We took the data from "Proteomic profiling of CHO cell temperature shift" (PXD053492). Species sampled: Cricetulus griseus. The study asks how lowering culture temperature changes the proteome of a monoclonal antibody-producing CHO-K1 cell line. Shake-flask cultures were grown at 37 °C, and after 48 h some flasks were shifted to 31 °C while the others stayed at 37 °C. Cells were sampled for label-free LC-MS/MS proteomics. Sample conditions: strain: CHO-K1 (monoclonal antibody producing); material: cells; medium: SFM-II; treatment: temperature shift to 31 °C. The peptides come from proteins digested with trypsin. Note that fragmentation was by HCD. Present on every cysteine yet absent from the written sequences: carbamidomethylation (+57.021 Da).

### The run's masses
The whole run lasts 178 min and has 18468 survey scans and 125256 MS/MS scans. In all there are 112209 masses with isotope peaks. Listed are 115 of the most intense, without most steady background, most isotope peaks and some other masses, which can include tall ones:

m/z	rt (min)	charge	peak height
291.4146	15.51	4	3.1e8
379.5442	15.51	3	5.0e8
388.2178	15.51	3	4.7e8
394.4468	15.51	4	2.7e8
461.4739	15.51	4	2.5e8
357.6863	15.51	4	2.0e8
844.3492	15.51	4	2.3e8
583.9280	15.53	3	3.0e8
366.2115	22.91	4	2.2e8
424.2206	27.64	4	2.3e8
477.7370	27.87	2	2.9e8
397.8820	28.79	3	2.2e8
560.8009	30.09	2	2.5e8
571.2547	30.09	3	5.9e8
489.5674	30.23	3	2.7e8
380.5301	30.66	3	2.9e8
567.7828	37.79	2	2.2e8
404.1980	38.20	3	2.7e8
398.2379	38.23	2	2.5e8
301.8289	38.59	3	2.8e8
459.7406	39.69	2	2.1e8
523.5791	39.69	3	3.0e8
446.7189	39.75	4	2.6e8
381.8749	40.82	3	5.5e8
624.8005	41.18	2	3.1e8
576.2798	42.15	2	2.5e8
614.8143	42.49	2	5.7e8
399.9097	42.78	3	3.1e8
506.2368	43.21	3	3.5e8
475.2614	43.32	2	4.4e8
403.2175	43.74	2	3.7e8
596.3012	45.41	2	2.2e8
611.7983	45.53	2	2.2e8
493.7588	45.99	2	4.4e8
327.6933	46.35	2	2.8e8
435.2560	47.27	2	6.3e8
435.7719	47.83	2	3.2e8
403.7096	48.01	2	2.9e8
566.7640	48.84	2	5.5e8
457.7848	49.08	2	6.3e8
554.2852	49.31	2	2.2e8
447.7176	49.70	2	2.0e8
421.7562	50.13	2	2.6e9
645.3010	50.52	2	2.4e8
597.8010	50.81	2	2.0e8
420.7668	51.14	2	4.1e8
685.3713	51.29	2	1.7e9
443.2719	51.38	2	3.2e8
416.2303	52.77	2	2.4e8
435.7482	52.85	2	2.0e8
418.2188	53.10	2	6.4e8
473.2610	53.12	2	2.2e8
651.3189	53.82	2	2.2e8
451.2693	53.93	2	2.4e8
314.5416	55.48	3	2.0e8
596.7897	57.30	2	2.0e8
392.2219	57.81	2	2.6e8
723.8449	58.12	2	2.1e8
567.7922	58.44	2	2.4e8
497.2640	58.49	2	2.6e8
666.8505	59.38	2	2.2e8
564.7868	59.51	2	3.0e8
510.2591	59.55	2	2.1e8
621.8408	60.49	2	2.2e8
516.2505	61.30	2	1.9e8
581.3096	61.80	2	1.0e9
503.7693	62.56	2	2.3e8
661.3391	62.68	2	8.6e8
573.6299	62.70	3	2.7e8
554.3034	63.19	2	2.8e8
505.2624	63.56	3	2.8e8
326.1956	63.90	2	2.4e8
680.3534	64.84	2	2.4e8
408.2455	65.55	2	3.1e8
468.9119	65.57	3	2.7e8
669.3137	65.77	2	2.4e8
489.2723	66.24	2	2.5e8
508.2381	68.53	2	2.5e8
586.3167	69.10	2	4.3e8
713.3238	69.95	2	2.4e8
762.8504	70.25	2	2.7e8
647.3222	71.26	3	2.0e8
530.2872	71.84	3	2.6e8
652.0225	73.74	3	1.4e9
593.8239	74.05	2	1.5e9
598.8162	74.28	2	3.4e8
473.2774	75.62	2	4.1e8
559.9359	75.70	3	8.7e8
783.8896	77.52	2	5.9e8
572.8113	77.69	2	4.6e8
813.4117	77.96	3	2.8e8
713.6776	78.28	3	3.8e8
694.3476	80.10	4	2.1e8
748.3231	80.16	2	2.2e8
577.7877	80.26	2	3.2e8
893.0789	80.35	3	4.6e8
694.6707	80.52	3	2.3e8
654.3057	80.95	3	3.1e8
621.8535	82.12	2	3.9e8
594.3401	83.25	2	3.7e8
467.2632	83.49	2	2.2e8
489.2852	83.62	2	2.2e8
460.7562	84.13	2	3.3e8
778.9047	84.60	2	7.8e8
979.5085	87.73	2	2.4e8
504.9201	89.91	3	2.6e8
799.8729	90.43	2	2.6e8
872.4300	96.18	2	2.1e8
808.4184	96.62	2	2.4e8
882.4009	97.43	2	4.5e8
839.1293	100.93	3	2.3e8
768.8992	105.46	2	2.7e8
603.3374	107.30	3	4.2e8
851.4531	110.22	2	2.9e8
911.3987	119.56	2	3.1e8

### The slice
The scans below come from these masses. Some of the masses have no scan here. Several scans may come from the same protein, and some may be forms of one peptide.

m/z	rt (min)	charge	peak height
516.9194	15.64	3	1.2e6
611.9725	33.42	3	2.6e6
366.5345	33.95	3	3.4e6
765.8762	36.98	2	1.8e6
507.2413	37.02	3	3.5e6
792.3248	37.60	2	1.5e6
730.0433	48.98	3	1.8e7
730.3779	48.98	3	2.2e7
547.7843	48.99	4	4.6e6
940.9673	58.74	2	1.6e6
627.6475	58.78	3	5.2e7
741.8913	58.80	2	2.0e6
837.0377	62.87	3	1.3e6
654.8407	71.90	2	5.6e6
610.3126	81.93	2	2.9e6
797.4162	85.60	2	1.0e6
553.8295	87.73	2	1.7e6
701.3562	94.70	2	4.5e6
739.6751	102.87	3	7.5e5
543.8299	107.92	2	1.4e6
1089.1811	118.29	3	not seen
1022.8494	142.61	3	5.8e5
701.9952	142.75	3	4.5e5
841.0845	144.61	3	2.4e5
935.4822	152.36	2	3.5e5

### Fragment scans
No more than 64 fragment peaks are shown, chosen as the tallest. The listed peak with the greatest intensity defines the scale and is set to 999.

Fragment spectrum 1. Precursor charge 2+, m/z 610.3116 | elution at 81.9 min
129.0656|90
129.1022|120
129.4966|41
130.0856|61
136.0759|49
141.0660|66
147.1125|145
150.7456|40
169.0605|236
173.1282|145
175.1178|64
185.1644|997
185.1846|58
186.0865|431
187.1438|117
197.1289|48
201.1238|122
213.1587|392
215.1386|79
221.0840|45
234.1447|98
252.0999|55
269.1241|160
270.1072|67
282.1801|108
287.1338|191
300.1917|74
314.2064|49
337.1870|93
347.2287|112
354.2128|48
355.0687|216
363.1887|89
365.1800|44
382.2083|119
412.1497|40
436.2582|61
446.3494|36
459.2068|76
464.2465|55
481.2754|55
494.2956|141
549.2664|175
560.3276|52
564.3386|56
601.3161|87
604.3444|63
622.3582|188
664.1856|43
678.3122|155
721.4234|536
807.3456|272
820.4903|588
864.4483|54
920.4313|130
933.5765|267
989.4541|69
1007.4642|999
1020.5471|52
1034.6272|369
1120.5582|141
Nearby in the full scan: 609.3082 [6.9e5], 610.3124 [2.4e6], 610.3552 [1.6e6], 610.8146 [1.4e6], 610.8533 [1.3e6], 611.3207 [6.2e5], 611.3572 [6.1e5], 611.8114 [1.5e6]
Matched peaks: y1 147.1125 | y2 234.1447 | y3 363.1887 | y4 549.2664 | y5 678.3122 | y6 807.3456 | y7 920.4313 | y8 1007.4642 | y9 1120.5582 | b2 213.1587 | b3 300.1917 | y1-H2O 129.1022 | y1-NH3 130.0856 | y8-H2O 989.4541 | b3-H2O 282.1801 | a2 185.1644 | precursor-H2O^2 601.3161 | internal LS-CO 173.1282 | internal LS 201.1238 | internal LSL 314.2064 | internal SLEE 459.2068
Ranked matches:
- VLSLEEWESK, high, 99%
Source protein: Thiopurine S-methyltransferase (Tpmt, A0A8C2LC84)
Probably mixed in: GQTLVVQFTVK, 2+, precursor 610.35. Ions: b2 186.0865 | b3 287.1338 | y3 347.2287 | y4 494.2956 | y5 622.3582 | y6 721.4234 | y7 820.4903 | y8 933.5765 | y9 1034.6272

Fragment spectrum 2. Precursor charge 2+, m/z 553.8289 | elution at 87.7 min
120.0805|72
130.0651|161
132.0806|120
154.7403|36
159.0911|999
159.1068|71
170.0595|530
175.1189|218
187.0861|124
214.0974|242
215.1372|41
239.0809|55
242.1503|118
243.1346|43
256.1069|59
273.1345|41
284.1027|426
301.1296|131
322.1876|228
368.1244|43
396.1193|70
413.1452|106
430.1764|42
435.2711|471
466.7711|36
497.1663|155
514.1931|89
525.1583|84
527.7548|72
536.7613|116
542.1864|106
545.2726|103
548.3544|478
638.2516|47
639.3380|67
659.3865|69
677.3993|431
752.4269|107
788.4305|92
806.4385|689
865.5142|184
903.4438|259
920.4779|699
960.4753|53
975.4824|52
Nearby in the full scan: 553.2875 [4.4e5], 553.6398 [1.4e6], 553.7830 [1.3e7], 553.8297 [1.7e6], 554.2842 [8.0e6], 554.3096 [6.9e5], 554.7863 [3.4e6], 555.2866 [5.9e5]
Matched peaks: y1 175.1189 | y2 322.1876 | y3 435.2711 | y4 548.3544 | y5 677.3993 | b2 215.1372 | b8^2 466.7711 | y5-H2O 659.3865 | Imm-F 120.0805
Ranked matches:
- TLSKEILFR, fairly high, 90%
Source protein: Spermatogenesis-defective protein 39 homolog (Vipas39, G3H639)

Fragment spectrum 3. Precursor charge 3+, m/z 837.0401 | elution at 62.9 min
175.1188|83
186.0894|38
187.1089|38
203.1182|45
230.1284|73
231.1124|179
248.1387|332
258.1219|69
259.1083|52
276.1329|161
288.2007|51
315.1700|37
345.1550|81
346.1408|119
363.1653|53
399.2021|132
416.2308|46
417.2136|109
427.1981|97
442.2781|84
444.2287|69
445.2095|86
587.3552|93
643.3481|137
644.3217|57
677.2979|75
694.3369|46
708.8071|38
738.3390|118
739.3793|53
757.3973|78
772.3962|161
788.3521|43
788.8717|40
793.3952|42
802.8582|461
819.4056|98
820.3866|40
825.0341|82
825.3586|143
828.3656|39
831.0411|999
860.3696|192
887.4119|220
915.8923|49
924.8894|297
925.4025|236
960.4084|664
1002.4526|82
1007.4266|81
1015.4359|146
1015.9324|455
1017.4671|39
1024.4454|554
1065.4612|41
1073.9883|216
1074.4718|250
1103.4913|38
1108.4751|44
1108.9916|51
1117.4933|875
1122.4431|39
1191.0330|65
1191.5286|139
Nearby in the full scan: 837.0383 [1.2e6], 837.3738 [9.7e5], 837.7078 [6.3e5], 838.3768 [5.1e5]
Matched peaks: y1 175.1188 | y4 442.2781 | y6 643.3481 | y7 772.3962 | y8 887.4119 | y9 1002.4526 | y10 1103.4913 | y13^2 738.3390 | y14^2 802.8582 | y15^2 860.3696 | y16^2 924.8894 | y17^2 960.4084 | y18^2 1024.4454 | y19^2 1073.9883 | y20^2 1117.4933 | y21^2 1191.0330 | b2 276.1329 | b3 363.1653 | y16-H2O^2 915.8923 | y18-H2O^2 1015.4359 | y18-NH3^2 1015.9324 | y19-NH3^2 1065.4612 | y20-H2O^2 1108.4751 | y20-NH3^2 1108.9916 | b2-H2O 258.1219 | b2-NH3 259.1083 | b3-H2O 345.1550 | b3-NH3 346.1408 | b4-H2O 444.2287 | b4-NH3 445.2095 | a2 248.1387 | precursor-H2O^3 831.0411 | internal SV 187.1089 | y21^2 M+1 1191.5286
Ranked matches:
- QFSVQAEDERESTDDESNPLGR, high, 99%
Source protein: E3 ubiquitin-protein ligase (Trip12, A0A9J7F7Q9)

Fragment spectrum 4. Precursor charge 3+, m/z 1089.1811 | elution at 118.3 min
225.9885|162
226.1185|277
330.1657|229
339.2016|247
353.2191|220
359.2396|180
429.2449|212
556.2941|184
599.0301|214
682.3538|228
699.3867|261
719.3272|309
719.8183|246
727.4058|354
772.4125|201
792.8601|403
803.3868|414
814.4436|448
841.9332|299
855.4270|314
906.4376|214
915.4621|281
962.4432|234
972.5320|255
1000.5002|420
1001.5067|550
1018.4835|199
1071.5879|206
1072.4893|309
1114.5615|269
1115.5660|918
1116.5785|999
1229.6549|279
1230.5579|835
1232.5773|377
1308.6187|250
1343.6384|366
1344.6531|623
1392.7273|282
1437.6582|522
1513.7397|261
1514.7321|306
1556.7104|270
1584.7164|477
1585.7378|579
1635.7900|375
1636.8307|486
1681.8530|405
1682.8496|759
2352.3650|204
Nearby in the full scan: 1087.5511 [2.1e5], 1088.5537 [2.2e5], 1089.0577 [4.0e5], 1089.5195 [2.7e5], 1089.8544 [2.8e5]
Matched peaks: y3 359.2396 | y7 727.4058 | y8 814.4436 | y10 1000.5002 | y12 1230.5579 | y13 1343.6384 | y15 1513.7397 | y17 1681.8530 | b12^2 719.3272 | b13 1584.7164 | b13^2 792.8601 | b18^2 1018.4835 | y18-NH3^2 906.4376 | a13 1556.7104 | internal PAG 226.1185 | internal PAGL 339.2016 | y15 M+1 1514.7321 | y17 M+1 1682.8496
Ranked matches:
- Q[+0.9840]FRPPMGGYCLEFPAGLIDDGESPEAAALR, very low, 35%
- QFRPPMGGYCLEFPAGLIDDGESPEAAALR as its M+1 isotope, very low, 15%
- QFR[+0.9840]PPMGGYCLEFPAGLIDDGESPEAAALR, very low, 5%
Source protein: ADP-sugar pyrophosphatase (Nudt5, A0A8C2LLD2), if the peptide is right

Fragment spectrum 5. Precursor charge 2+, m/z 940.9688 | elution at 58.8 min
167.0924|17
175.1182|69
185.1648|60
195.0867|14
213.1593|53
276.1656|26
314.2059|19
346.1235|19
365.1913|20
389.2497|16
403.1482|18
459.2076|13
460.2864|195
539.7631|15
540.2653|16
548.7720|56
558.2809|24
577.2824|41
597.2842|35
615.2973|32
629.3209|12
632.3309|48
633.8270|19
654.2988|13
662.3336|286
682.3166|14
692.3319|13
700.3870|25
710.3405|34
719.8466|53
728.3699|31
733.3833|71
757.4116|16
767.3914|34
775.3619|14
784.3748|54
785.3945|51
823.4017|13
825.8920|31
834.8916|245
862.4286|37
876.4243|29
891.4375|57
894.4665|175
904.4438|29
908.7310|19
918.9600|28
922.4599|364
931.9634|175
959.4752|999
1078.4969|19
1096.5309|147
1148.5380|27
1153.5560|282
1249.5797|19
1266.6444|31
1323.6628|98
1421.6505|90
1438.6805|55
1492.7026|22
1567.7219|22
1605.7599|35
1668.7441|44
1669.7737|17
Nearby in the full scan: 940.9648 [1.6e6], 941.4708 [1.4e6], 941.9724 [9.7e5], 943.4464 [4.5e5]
Matched peaks: y1 175.1182 | y2 276.1656 | y3 389.2497 | y4 460.2864 | y6 632.3309 | y7 733.3833 | y8 862.4286 | y9 959.4752 | y10 1096.5309 | y10^2 548.7720 | y11 1153.5560 | y11^2 577.2824 | y12 1266.6444 | y12^2 633.8270 | y13 1323.6628 | y13^2 662.3336 | y14 1438.6805 | y14^2 719.8466 | y15 1567.7219 | y15^2 784.3748 | y16^2 834.8916 | y17^2 891.4375 | b2 213.1593 | b3 314.2059 | b5 558.2809 | b6 615.2973 | b8 785.3945 | b9 922.4599 | b14 1421.6505 | b15 1492.7026 | b16 1605.7599 | y10-H2O^2 539.7631 | y15-H2O^2 775.3619 | y16-H2O^2 825.8920 | b5-H2O 540.2653 | b6-H2O 597.2842 | b8-H2O 767.3914 | b9-H2O 904.4438 | a2 185.1648 | a8 757.4116 | a9 894.4665 | precursor-H2O^2 931.9634 | internal GH-CO 167.0924 | internal GH 195.0867 | internal TED 346.1235 | internal GLGH 365.1913 | internal LTED 459.2076
Ranked matches:
- VLTEDGLGHPETGDAITR, high, 99%
Source protein: Farnesyl pyrophosphate synthase (Fdps, A0A9J7HAE3)

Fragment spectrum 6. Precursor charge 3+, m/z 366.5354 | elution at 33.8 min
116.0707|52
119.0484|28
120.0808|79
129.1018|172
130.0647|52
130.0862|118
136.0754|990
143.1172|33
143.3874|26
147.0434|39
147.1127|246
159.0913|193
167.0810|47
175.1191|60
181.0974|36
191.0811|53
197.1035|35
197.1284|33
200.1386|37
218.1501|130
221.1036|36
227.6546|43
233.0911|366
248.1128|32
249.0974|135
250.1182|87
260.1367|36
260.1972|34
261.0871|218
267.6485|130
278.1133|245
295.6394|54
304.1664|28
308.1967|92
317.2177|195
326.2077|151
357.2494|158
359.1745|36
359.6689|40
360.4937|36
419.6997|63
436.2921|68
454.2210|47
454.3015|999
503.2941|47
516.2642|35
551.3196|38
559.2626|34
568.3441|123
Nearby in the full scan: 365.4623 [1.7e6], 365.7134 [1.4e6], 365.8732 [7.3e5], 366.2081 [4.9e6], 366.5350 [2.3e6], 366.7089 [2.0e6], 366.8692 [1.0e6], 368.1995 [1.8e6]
Matched peaks: y1 147.1127 | y2 260.1972 | y3 357.2494 | y4 454.3015 | y4^2 227.6546 | y1-H2O 129.1018 | y1-NH3 130.0862 | y4-H2O 436.2921 | internal IPP 308.1967
Ranked matches:
- NGSSANIPPLK, fairly high, 90%
Source protein: Clustered mitochondria protein homolog (Cluh, A0A9J7GCB7)

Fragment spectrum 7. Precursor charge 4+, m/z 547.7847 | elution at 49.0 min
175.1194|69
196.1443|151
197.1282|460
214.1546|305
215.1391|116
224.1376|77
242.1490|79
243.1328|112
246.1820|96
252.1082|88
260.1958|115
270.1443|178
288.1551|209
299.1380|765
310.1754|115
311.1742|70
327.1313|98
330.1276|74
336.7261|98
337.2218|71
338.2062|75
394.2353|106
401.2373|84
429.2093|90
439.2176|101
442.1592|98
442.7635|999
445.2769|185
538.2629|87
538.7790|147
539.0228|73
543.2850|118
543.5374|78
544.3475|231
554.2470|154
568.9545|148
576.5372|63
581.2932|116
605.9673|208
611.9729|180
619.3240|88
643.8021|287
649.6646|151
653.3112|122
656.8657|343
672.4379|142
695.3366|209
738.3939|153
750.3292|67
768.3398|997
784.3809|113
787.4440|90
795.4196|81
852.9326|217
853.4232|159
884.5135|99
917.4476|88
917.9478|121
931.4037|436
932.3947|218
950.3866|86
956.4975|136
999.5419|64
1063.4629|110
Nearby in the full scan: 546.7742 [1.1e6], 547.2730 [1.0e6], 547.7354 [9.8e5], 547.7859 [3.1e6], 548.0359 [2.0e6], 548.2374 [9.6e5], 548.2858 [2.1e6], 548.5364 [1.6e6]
Matched peaks: y2 246.1820 | y4 445.2769 | y5 544.3475 | y6 672.4379 | y6^2 336.7261 | y7^2 394.2353 | y8 884.5135 | y8^2 442.7635 | y9 999.5419 | y12^2 656.8657 | y13^2 738.3939 | y14^2 795.4196 | y15^2 852.9326 | y15^3 568.9545 | y16^2 917.4476 | y16^3 611.9729 | y17^3 649.6646 | b2 242.1490 | b2-H2O 224.1376 | b3-H2O 337.2218 | b3-NH3 338.2062 | b5-H2O 581.2932 | b6-H2O 695.3366 | b11-H2O^2 643.8021 | b13-NH3^2 750.3292 | a2 214.1546 | precursor-H2O^4 543.2850 | precursor-NH3^4 543.5374 | internal LE-CO 215.1391 | internal LE 243.1328 | internal GQKD 429.2093 | y16^2 M+1 917.9478
Ranked matches:
- QILEDNYGQKDPDKVAQVK, high, 99%
Source protein: Farnesyl pyrophosphate synthase (Fdps, A0A9J7HAE3)

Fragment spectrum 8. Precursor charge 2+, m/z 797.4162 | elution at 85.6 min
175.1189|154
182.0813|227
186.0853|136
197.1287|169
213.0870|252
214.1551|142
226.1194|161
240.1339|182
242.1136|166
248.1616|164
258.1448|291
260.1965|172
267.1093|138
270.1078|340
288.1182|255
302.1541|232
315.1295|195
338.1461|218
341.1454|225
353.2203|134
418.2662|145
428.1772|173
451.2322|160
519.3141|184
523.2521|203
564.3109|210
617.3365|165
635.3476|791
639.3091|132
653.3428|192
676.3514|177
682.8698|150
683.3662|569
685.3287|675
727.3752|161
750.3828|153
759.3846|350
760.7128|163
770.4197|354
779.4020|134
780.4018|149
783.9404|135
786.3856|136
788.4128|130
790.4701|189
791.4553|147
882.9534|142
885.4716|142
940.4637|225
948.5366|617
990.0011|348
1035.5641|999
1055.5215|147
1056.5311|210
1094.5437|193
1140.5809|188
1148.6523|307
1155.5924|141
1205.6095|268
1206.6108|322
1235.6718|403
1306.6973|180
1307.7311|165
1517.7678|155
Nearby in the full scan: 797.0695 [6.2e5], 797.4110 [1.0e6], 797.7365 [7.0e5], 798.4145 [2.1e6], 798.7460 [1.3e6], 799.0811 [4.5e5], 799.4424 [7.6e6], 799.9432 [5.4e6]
Matched peaks: y2 248.1616 | y4 418.2662 | y5 519.3141 | y8 790.4701 | y10 948.5366 | y11 1035.5641 | y12 1148.6523 | y13 1235.6718 | y14 1306.6973 | b3 288.1182 | b3-H2O 270.1078 | b4-H2O 341.1454 | b5-H2O 428.1772 | b8-H2O 685.3287 | precursor-H2O^2 788.4128 | internal LSG-H2O 240.1339 | internal LSG 258.1448
Ranked matches:
- DATASLSGTSALTGLTK, high, 99%
Source protein: Integrator complex subunit 1 (H671_4g13127, A0A061I5S7)

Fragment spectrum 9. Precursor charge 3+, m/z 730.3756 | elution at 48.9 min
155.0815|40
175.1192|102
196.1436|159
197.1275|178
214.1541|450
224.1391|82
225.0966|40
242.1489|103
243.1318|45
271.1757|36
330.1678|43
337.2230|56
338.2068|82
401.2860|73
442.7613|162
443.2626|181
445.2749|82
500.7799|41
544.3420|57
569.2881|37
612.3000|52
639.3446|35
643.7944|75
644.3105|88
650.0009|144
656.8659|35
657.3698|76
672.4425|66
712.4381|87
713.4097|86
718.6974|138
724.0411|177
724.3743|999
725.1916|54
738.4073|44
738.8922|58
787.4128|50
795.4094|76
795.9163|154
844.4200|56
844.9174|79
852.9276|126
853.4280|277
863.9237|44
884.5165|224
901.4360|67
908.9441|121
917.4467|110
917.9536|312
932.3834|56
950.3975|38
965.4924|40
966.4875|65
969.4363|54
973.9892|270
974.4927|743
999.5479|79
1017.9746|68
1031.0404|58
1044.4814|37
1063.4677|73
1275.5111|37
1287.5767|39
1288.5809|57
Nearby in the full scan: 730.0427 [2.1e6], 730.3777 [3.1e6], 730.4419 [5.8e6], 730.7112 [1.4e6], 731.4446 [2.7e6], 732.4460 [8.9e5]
Relative to scan 7, this peptide measures about 1.00 Da heavier. The peaks in common include that scan's y4, y5, y6, y8, y8^2, y9, y12^2 and y13^2. Shifted by that mass, divided by the ion's charge: scan 7's y14^2 to 795.9163, y15^2 to 853.4280, y16^2 to 917.9536, y16^3 to 612.3000.
Matched peaks: y4 445.2749 | y5 544.3420 | y6 672.4425 | y8 884.5165 | y8^2 442.7613 | y9 999.5479 | y12^2 656.8659 | y13^2 738.4073 | y14^2 795.9163 | y15^2 853.4280 | y16^2 917.9536 | y16^3 612.3000 | y17^2 974.4927 | y18^2 1031.0404 | b2 242.1489 | y15-H2O^2 844.4200 | y15-NH3^2 844.9174 | y16-H2O^2 908.9441 | y17-H2O^2 965.4924 | b2-H2O 224.1391 | b3-H2O 337.2230 | b3-NH3 338.2068 | b9-H2O 1044.4814 | b11-H2O 1287.5767 | b11-NH3 1288.5809 | b15-H2O^2 863.9237 | a2 214.1541 | precursor-H2O^3 724.3743 | internal PDKVAQ 639.3446 | y8^2 M+1 443.2626
Ranked matches:
- QILEDN[+0.9840]YGQKDPDKVAQVK, medium, 70%
- QILEDNYGQ[+0.9840]KDPDKVAQVK, very low, 20%
The fragments leave the site open.
Source protein: Farnesyl pyrophosphate synthase (Fdps, A0A9J7HAE3)

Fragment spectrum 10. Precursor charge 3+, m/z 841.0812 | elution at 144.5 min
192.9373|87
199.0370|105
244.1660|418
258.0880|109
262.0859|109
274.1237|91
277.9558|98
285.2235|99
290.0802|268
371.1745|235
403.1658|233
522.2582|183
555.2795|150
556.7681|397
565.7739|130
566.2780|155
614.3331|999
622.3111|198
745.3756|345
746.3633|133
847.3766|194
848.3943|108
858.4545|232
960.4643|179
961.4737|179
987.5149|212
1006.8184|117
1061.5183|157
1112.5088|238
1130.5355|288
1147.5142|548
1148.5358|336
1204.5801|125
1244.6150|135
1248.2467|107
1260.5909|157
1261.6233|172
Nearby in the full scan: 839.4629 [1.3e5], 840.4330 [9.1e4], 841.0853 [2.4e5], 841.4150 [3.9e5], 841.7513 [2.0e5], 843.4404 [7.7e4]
Matched peaks: y2 244.1660 | y5 614.3331 | y6 745.3756 | y7 858.4545 | y8 987.5149 | y9 1147.5142 | y10 1260.5909 | b5 555.2795 | b7 847.3766 | b8 960.4643 | b9 1061.5183 | b10 1148.5358 | b11 1261.6233 | b10-H2O 1130.5355 | b11-NH3 1244.6150 | internal PC 258.0880 | internal CE-CO 262.0859 | internal IC 274.1237 | internal CE 290.0802 | internal PCL 371.1745 | internal ICE 403.1658 | b8 M+1 961.4737
Ranked matches:
- SPQELYELTSLICELMPCLPK, high, 98%
Source protein: E3 ubiquitin-protein ligase (Trip12, A0A9J7F7Q9)

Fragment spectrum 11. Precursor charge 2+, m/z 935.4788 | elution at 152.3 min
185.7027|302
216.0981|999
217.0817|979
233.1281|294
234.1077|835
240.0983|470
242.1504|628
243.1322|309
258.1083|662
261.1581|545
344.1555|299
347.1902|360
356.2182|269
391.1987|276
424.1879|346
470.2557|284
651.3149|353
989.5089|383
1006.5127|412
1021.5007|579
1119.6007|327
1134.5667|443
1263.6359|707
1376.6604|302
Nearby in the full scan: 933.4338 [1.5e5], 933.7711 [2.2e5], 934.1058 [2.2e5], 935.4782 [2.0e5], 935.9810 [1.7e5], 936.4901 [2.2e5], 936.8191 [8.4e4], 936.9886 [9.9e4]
Matched peaks: y2 234.1077 | y3 347.1902 | b2 258.1083 | b8 1021.5007 | b9 1134.5667 | b10 1263.6359 | y2-H2O 216.0981 | y2-NH3 217.0817 | b2-H2O 240.0983 | internal LQ 242.1504 | internal LE 243.1322 | internal LF 261.1581 | internal LLE 356.2182 | internal YLN 391.1987 | internal PYY 424.1879 | internal PYYLN 651.3149
Ranked matches:
- EQPYYLNLLELFLQS, fairly high, 90%
Source protein: Farnesyl pyrophosphate synthase (Fdps, A0A9J7HAE3)

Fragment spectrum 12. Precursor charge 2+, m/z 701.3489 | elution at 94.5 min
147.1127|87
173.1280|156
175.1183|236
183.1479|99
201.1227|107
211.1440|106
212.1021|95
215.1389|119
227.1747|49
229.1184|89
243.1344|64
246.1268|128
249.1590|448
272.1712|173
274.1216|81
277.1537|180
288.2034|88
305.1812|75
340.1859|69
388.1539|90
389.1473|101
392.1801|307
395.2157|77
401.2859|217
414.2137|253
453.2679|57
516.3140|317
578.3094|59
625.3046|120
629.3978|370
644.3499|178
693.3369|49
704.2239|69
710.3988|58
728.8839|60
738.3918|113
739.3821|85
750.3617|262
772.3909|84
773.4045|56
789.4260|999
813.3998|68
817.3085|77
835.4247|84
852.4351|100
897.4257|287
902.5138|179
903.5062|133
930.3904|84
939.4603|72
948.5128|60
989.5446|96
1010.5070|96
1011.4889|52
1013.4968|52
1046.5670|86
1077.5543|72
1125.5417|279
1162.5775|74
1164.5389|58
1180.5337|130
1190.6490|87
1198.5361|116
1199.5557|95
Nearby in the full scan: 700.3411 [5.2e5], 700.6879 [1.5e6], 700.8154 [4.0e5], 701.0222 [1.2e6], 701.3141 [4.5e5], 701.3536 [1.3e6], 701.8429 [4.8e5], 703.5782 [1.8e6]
Matched peaks: y1 147.1127 | y3 305.1812 | y6 578.3094 | y7 693.3369 | y8 750.3617 | y9 897.4257 | y10 1010.5070 | y11 1125.5417 | b2 277.1537 | b3 392.1801 | b11-H2O 1180.5337 | a2 249.1590
Ranked matches:
- YLDLFGDSSVTGK, high, 99%
Source protein: Farnesyl pyrophosphate synthase (Fdps, A0A9J7HAE3)

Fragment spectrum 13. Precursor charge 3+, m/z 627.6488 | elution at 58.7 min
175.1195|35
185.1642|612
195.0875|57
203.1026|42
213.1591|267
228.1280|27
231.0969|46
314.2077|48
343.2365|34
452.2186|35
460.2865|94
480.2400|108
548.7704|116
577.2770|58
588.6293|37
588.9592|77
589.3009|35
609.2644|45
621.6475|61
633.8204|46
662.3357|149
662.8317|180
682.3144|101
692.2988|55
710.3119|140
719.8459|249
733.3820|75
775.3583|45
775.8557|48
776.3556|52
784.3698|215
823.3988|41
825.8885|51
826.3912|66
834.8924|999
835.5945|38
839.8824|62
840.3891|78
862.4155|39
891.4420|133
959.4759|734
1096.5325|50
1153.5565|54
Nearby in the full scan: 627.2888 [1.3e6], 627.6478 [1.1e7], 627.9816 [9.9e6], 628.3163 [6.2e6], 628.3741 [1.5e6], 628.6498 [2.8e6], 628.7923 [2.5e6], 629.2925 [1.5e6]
Same neutral mass as scan 5, at another charge and at about the same time. The peaks in common include scan 5's y11, y11^2, y12^2, y13^2, y14^2, y15^2, y16^2 and y17^2.
Matched peaks: y1 175.1195 | y4 460.2865 | y7 733.3820 | y8 862.4155 | y9 959.4759 | y9^2 480.2400 | y10 1096.5325 | y10^2 548.7704 | y11 1153.5565 | y11^2 577.2770 | y12^2 633.8204 | y13^2 662.3357 | y14^2 719.8459 | y15^2 784.3698 | y16^2 834.8924 | y17^2 891.4420 | b2 213.1591 | b3 314.2077 | y15-H2O^2 775.3583 | y15-NH3^2 775.8557 | y16-H2O^2 825.8885 | y16-NH3^2 826.3912 | a2 185.1642 | precursor-H2O^3 621.6475 | internal GH 195.0875 | internal TE-CO 203.1026 | internal TE 231.0969 | y13^2 M+1 662.8317 | y15-NH3^2 M+1 776.3556
Ranked matches:
- VLTEDGLGHPETGDAITR, high, 99%
Source protein: Farnesyl pyrophosphate synthase (Fdps, A0A9J7HAE3)

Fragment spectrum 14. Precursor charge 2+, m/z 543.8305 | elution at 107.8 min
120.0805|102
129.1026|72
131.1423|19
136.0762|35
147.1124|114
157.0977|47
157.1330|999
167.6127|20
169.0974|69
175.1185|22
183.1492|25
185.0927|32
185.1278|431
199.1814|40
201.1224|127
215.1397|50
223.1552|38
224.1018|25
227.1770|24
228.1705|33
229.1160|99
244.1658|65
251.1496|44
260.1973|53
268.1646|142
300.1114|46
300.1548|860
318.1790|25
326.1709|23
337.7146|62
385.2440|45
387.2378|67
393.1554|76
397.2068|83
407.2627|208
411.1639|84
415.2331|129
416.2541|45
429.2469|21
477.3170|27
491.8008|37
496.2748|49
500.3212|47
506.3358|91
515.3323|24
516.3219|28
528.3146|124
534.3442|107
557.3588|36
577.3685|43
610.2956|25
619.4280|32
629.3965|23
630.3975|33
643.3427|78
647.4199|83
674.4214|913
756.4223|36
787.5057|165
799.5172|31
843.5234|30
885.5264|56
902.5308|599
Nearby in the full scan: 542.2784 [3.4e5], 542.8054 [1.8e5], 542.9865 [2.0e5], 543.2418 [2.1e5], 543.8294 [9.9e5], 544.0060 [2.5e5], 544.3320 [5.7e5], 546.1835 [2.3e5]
Matched peaks: y1 147.1124 | y2 260.1973 | y3 407.2627 | y4 506.3358 | y5 577.3685 | y6 674.4214 | y6^2 337.7146 | y7 787.5057 | y8 902.5308 | b2 185.1278 | b3 300.1548 | y1-H2O 129.1026 | a2 157.1330 | internal PA 169.0974 | internal LD-CO 201.1224 | internal LD 229.1160 | internal PAV 268.1646 | internal AVF 318.1790 | internal DLP 326.1709 | internal DLPA 397.2068 | internal PAVF 415.2331 | internal PAVFL 528.3146 | Imm-F 120.0805
Ranked matches:
- ALDLPAVFLK, high, 99%
Source protein: Farnesyl pyrophosphate synthase (Fdps, A0A9J7HAE3)

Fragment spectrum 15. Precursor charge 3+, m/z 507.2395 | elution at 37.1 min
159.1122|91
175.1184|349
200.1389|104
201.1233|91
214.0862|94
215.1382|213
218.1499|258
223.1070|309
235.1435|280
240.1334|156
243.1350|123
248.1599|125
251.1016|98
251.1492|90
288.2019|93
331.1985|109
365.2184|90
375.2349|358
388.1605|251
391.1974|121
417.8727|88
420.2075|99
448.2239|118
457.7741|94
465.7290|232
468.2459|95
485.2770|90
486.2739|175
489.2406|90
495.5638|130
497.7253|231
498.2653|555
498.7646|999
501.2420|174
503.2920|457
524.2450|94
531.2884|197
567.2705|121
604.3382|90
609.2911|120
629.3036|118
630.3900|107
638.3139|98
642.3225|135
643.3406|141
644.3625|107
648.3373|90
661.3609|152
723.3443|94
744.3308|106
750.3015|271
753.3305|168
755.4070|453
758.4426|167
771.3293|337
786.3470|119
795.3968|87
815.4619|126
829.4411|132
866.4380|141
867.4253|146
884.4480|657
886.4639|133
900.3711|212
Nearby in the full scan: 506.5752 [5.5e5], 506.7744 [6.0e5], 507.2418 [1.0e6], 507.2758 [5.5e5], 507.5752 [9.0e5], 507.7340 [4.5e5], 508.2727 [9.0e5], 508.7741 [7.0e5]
Matched peaks: y1 175.1184 | y3 375.2349 | y4 503.2920 | y5 604.3382 | y6 661.3609 | b2 251.1016 | b3 388.1605 | b4 501.2420 | b5 629.3036 | b6 744.3308 | y4-H2O 485.2770 | a2 223.1070
Ranked matches:
- SYHLQDDGTQTVR, high, 99%
Source protein: Endoplasmic reticulum lectin (Erlec1, G3HFL2)
Probably mixed in: KELNYFAK, 2+, precursor 506.77. Ions: y2 218.1499 | y3 365.2184 | y5 642.3225 | b5 648.3373 | y6 755.4070 | b6 795.3968 | b7 866.4380 | y7 884.4480

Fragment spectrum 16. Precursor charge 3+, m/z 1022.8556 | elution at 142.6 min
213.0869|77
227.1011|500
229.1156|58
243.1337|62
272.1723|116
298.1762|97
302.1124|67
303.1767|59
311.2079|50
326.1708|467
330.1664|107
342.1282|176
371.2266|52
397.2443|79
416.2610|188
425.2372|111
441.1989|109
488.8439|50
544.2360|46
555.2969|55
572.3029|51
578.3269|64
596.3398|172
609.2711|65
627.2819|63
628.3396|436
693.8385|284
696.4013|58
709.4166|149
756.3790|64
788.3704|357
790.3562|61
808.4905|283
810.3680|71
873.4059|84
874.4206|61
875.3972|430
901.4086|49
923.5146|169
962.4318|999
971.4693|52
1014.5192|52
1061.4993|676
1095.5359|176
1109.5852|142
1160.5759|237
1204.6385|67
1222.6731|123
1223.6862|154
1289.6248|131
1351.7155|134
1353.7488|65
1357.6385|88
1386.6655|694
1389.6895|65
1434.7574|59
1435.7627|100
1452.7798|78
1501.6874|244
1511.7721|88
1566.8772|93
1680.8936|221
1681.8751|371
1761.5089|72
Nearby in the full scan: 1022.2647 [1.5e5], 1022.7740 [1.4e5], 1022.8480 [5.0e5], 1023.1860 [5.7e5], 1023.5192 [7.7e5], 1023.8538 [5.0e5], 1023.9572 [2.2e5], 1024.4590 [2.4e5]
Matched peaks: y2 303.1767 | y3 416.2610 | y5 628.3396 | y6 788.3704 | y7 875.3972 | y8 962.4318 | y9 1061.4993 | y10 1160.5759 | y11 1289.6248 | y12 1386.6655 | y12^2 693.8385 | y13 1501.6874 | b7 596.3398 | b8 709.4166 | b9 808.4905 | b10 923.5146 | b11 1109.5852 | b12 1222.6731 | b13 1351.7155 | b14 1452.7798 | b16 1680.8936 | b7-H2O 578.3269 | b14-H2O 1434.7574 | internal DP 213.0869 | internal PE 227.1011 | internal LD 229.1156 | internal LE 243.1337 | internal DW 302.1124 | internal LDP 326.1708 | internal TLD 330.1664 | internal DPE 342.1282 | internal SGLL 371.2266 | internal PEVV 425.2372 | internal DPEV 441.1989 | internal DWLE 544.2360 | b12 M+1 1223.6862 | b14-H2O M+1 1435.7627
Ranked matches:
- LGPASGLLVDWLETLDPEVVSSCPDLQR, fairly high, 90%
Source protein: Integrator complex subunit 1 (H671_4g13127, A0A061I5S7)

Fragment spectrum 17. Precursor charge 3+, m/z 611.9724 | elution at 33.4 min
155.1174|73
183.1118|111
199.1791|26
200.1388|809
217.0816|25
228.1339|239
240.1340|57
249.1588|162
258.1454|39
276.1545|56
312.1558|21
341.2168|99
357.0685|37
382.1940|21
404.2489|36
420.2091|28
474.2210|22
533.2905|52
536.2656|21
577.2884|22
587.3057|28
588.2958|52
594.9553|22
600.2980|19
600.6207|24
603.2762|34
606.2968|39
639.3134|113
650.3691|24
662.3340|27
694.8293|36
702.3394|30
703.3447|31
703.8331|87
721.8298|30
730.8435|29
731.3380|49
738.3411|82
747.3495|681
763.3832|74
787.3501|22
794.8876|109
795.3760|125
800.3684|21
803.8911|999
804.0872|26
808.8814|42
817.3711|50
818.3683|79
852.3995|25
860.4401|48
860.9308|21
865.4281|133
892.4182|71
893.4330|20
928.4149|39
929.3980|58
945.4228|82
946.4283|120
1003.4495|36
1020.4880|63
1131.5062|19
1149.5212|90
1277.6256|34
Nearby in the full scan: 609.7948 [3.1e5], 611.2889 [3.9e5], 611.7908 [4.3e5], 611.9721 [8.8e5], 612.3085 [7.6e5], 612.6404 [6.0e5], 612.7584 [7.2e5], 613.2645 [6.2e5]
Matched peaks: y2 276.1545 | y3 404.2489 | y4 533.2905 | y5 662.3340 | y6 763.3832 | y6^2 382.1940 | y7 892.4182 | y8 1020.4880 | y9 1149.5212 | y10 1277.6256 | y10^2 639.3134 | y11^2 703.8331 | y12^2 747.3495 | y13^2 803.8911 | y14^2 860.4401 | b2 228.1339 | b3 341.2168 | b9^2 536.2656 | y2-H2O 258.1454 | y8-NH3 1003.4495 | y9-H2O 1131.5062 | y11-H2O^2 694.8293 | y12-H2O^2 738.3411 | y13-H2O^2 794.8876 | y13-NH3^2 795.3760 | a2 200.1388 | precursor-NH3^3 606.2968 | internal SE 217.0816 | internal SEKE 474.2210
Ranked matches:
- NLLSEKEQETEEKEK, high, 99%
Source protein: Endoplasmic reticulum lectin (Erlec1, G3HFL2)
Probably mixed in: YLQDNPASGEK, 2+, precursor 611.29. Ions: y4 420.2091 | y6 588.2958 | y7 702.3394 | b6 731.3380 | y8 817.3711 | y9 945.4228 | b9 946.4283

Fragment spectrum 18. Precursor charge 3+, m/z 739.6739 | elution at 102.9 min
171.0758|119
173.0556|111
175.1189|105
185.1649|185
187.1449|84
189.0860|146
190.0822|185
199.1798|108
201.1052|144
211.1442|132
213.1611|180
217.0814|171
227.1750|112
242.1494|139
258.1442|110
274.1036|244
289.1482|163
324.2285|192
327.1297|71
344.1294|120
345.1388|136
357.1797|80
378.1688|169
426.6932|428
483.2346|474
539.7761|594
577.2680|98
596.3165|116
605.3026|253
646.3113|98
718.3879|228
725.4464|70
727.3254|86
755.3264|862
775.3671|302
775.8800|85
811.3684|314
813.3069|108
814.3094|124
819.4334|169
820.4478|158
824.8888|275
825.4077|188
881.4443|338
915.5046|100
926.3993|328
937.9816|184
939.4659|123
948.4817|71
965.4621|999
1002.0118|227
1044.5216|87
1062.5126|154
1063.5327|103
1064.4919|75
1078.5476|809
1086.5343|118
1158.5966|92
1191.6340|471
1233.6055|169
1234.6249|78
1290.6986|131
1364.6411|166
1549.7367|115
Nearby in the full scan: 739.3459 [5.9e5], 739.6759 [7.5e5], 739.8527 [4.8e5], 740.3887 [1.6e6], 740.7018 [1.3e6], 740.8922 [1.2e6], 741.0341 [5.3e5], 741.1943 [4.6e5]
Matched peaks: y1 175.1189 | y5 605.3026 | y6 718.3879 | y7 819.4334 | y10 1062.5126 | b7 813.3069 | b8 926.3993 | y10-H2O 1044.5216 | b7 M+1 814.3094
Ranked matches:
- DCTEHAVLPMDGATLAEVMR as its M+1 isotope, fairly high, 90%
Source protein: Clustered mitochondria protein homolog (Cluh, A0A9J7GCB7)

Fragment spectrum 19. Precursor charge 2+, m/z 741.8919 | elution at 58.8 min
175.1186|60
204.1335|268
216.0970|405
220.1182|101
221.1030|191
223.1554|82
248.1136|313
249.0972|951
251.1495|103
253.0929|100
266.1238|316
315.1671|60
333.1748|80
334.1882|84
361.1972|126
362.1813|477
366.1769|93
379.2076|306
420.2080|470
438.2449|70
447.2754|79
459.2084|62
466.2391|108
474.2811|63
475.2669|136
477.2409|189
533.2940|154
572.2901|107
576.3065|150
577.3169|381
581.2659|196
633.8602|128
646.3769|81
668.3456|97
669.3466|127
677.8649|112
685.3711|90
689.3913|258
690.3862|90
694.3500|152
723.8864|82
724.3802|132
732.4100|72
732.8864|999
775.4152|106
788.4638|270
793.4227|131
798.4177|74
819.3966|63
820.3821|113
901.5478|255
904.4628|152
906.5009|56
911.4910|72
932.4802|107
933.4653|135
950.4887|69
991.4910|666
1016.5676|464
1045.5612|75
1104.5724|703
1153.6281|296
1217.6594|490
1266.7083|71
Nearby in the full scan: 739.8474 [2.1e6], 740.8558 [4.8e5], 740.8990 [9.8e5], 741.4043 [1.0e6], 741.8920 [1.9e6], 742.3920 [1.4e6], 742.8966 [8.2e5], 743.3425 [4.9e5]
Matched peaks: y2 204.1335 | y3 333.1748 | y4 420.2080 | y5 533.2940 | y6 646.3769 | y7 775.4152 | y8 904.4628 | y9 991.4910 | y10 1104.5724 | y11 1217.6594 | y12^2 677.8649 | b2 266.1238 | b3 379.2076 | b8 950.4887 | y3-H2O 315.1671 | y12-NH3^2 669.3466 | b2-H2O 248.1136 | b2-NH3 249.0972 | b3-H2O 361.1972 | b3-NH3 362.1813 | b4-H2O 474.2811 | b4-NH3 475.2669 | b7-H2O 819.3966 | b7-NH3 820.3821 | b8-H2O 932.4802 | b8-NH3 933.4653 | b9-H2O 1045.5612 | precursor-H2O^2 732.8864 | internal HI-CO 223.1554 | internal HI 251.1495 | internal ISEE 459.2084
Ranked matches:
- QHIISEELISEGK, high, 99%
Source protein: ADP-sugar pyrophosphatase (Nudt5, A0A8C2LLD2)
Probably mixed in: SQIHDIVLVGGSTR, 2+, precursor 741.40. Ions: y1 175.1186 | b2 216.0970 | b4 466.2391 | y5 477.2409 | y6 576.3065 | b5 581.2659 | y7 689.3913 | b6 694.3500 | y8 788.4638 | b7 793.4227 | y9 901.5478 | b8 906.5009 | y10 1016.5676 | y11 1153.6281 | y12 1266.7083

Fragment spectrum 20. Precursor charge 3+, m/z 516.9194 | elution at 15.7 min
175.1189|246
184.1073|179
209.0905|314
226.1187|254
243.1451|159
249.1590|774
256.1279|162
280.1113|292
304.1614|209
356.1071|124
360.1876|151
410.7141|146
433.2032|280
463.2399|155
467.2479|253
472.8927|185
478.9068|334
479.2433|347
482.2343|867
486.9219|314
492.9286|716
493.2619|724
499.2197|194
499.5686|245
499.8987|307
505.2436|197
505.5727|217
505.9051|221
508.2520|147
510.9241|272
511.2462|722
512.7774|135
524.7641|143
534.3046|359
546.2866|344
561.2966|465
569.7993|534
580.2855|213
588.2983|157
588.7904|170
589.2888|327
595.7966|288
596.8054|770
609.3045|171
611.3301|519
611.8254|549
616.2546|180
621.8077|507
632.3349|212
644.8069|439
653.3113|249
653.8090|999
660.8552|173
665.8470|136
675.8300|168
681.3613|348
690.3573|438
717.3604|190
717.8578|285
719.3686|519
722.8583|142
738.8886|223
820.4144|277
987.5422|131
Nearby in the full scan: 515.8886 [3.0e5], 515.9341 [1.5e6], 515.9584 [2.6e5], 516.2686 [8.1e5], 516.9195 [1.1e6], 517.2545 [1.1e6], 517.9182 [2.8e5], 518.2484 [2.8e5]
Matched peaks: y1 175.1189 | y2 304.1614 | y3 433.2032 | y4 561.2966 | y5 632.3349 | y6 719.3686 | y6^2 360.1876 | y7 820.4144 | y7^2 410.7141 | y9^2 524.7641 | y10^2 589.2888 | y11^2 653.8090 | y12^2 717.8578 | y12^3 478.9068 | b2 243.1451 | b5 616.2546 | y10-H2O^2 580.2855 | y11-H2O^2 644.8069 | b2-NH3 226.1187 | precursor-NH3^3 511.2462 | y12^3 M+1 479.2433
Ranked matches:
- NKEEDLTSAKEER, high, 99%
Source protein: Endoplasmic reticulum lectin (Erlec1, G3HFL2)

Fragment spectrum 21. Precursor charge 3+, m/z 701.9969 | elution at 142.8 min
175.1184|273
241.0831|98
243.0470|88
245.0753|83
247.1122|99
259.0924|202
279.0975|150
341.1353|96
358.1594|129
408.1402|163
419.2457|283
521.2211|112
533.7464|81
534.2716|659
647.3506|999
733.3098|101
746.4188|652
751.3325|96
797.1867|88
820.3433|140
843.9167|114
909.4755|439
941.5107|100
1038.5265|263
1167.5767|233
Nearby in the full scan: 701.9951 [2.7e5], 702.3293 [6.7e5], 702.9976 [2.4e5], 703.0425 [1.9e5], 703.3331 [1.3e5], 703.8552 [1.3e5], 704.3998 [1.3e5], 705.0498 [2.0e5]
Matched peaks: y1 175.1184 | y3 419.2457 | y4 534.2716 | y5 647.3506 | y6 746.4188 | y7 909.4755 | y8 1038.5265 | y9 1167.5767 | b2 279.0975 | b3 408.1402 | b4 521.2211 | b6-H2O 733.3098 | b7-H2O 820.3433 | internal EE-H2O 241.0831 | internal DE 245.0753 | internal EE 259.0924 | internal DEL 358.1594
Ranked matches:
- YDELTESVEEYVLDMLR, high, 99%
Source protein: Integrator complex subunit 1 (H671_4g13127, A0A061I5S7)

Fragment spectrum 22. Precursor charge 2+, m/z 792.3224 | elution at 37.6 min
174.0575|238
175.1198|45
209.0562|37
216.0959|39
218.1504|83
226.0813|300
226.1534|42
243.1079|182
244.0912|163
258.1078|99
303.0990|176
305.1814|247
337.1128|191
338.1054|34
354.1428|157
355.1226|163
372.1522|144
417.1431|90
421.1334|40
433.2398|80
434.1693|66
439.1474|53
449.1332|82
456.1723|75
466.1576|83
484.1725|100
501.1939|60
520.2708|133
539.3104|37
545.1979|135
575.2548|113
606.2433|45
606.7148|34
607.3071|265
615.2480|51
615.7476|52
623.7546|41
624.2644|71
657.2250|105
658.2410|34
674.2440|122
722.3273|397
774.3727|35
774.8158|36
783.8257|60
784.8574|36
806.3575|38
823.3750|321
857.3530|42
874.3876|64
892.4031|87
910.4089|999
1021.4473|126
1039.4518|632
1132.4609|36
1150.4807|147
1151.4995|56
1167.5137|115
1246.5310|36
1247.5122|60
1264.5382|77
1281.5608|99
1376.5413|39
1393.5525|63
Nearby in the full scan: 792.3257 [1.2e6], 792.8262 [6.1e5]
Matched peaks: y2 218.1504 | y3 305.1814 | y4 433.2398 | y5 520.2708 | y6 607.3071 | y7 722.3273 | y8 823.3750 | y9 910.4089 | y10 1039.4518 | y11 1167.5137 | y12 1281.5608 | b1 174.0575 | b2 303.0990 | b3 417.1431 | b4 545.1979 | b5 674.2440 | y8-NH3 806.3575 | y9-H2O 892.4031 | y10-H2O 1021.4473 | y11-NH3 1150.4807 | y11-H2O^2 575.2548 | y12-NH3 1264.5382 | y13-NH3 1393.5525 | b5-NH3 657.2250 | precursor-NH3^2 783.8257 | internal SQ 216.0959 | internal EN-H2O 226.0813 | internal NQ 243.1079 | internal EN 244.0912 | internal QE 258.1078 | internal ENQ-H2O 354.1428 | internal ENQ 372.1522 | internal ENQE 501.1939
Ranked matches:
- [+42.0106]-MENQESTDSSQSAK, high, 99%
Source protein: ADP-sugar pyrophosphatase (Nudt5, A0A8C2LLD2)

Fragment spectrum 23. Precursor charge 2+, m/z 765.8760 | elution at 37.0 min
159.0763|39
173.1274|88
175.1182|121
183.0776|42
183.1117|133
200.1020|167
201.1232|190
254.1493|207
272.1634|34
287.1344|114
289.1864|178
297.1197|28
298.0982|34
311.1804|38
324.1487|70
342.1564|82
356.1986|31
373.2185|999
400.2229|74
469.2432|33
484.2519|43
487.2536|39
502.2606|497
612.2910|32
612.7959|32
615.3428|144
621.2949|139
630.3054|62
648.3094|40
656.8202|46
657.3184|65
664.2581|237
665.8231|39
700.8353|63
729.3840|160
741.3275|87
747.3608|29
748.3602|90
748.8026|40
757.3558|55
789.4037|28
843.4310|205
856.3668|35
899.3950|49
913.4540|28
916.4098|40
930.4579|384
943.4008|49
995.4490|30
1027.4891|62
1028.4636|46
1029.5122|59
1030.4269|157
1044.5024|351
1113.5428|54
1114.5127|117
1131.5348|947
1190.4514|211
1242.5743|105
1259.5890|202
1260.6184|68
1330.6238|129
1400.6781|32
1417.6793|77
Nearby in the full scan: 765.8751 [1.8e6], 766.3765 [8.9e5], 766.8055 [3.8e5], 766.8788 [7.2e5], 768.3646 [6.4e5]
Matched peaks: y1 175.1182 | y3 373.2185 | y4 502.2606 | y5 615.3428 | y6 729.3840 | y7 843.4310 | y8 930.4579 | y9 1044.5024 | y10 1131.5348 | y11 1259.5890 | y11^2 630.3054 | y12 1330.6238 | y12^2 665.8231 | y13 1417.6793 | b2 201.1232 | b3 272.1634 | b4 400.2229 | b5 487.2536 | b9 916.4098 | b10 1029.5122 | y3-NH3 356.1986 | y4-H2O 484.2519 | y8-NH3 913.4540 | y9-NH3 1027.4891 | y10-H2O 1113.5428 | y10-NH3 1114.5127 | y11-NH3 1242.5743 | y11-H2O^2 621.2949 | y12-H2O^2 656.8202 | y12-NH3^2 657.3184 | y13-NH3^2 700.8353 | b2-H2O 183.1117 | b3-H2O 254.1493 | b5-H2O 469.2432 | b9-NH3 899.3950 | a2 173.1274 | precursor-NH3^2 757.3558 | internal SA 159.0763 | internal AQ 200.1020 | internal SAQ 287.1344
Ranked matches:
- LSAQSNSNNIEPTR, high, 99%
Source protein: E3 ubiquitin-protein ligase (Trip12, A0A9J7F7Q9)

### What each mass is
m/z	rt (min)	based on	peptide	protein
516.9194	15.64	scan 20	NKEEDLTSAKEER	Erlec1
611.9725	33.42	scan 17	NLLSEKEQETEEKEK	Erlec1
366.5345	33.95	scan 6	NGSSANIPPLK	Cluh
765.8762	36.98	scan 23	LSAQSNSNNIEPTR	Trip12
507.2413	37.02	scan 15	SYHLQDDGTQTVR	Erlec1
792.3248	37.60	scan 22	[+42.0106]-MENQESTDSSQSAK	Nudt5
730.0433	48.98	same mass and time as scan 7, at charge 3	QILEDNYGQKDPDKVAQVK	Fdps
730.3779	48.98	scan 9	QILEDN[+0.9840]YGQKDPDKVAQVK (site uncertain)	Fdps
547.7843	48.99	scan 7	QILEDNYGQKDPDKVAQVK	Fdps
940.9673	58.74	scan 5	VLTEDGLGHPETGDAITR	Fdps
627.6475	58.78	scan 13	VLTEDGLGHPETGDAITR	Fdps
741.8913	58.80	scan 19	QHIISEELISEGK	Nudt5
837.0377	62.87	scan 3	QFSVQAEDERESTDDESNPLGR	Trip12
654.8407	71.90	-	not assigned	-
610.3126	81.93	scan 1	VLSLEEWESK	Tpmt
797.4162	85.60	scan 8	DATASLSGTSALTGLTK	Integrator complex subunit 1 (A0A061I5S7)
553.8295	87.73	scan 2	TLSKEILFR	Vipas39
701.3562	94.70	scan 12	YLDLFGDSSVTGK	Fdps
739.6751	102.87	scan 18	DCTEHAVLPMDGATLAEVMR as its M+1 isotope	Cluh
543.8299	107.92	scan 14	ALDLPAVFLK	Fdps
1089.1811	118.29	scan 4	Q[+0.9840]FRPPMGGYCLEFPAGLIDDGESPEAAALR (only a guess)	Nudt5, if the peptide is right
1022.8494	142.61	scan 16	LGPASGLLVDWLETLDPEVVSSCPDLQR	Integrator complex subunit 1 (A0A061I5S7)
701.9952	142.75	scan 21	YDELTESVEEYVLDMLR	Integrator complex subunit 1 (A0A061I5S7)
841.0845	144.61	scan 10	SPQELYELTSLICELMPCLPK	Trip12
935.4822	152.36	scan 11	EQPYYLNLLELFLQS	Fdps

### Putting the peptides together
- Scans 3, 10 and 23: 3 peptides of E3 ubiquitin-protein ligase (Trip12, A0A9J7F7Q9). These scans cover residues 771-791, 1131-1144 and 1443-1464 of its 2070 residues.
- Scans 5, 7, 9, 11, 12, 13 and 14: 5 peptides of Farnesyl pyrophosphate synthase (Fdps, A0A9J7HAE3). These scans cover residues 94-111, 216-230, 312-324, 351-369 and 374-383 of its 420 residues.
- Scans 6 and 18: 2 peptides of Clustered mitochondria protein homolog (Cluh, A0A9J7GCB7). These scans cover residues 800-819 and 1253-1263 of its 1348 residues.
- Scans 8, 16 and 21: 3 peptides of Integrator complex subunit 1 (H671_4g13127, A0A061I5S7). These scans cover residues 60-76, 318-334 and 1623-1650 of its 2236 residues.
- Scans 15, 17 and 20: 3 peptides of Endoplasmic reticulum lectin (Erlec1, G3HFL2). These scans cover residues 158-172, 291-303 and 397-409 of its 483 residues.
- Scans 19 and 22: 2 peptides of ADP-sugar pyrophosphatase (Nudt5, A0A8C2LLD2). These scans cover residues 1-27 of its 219 residues. Scan 4 may belong here too.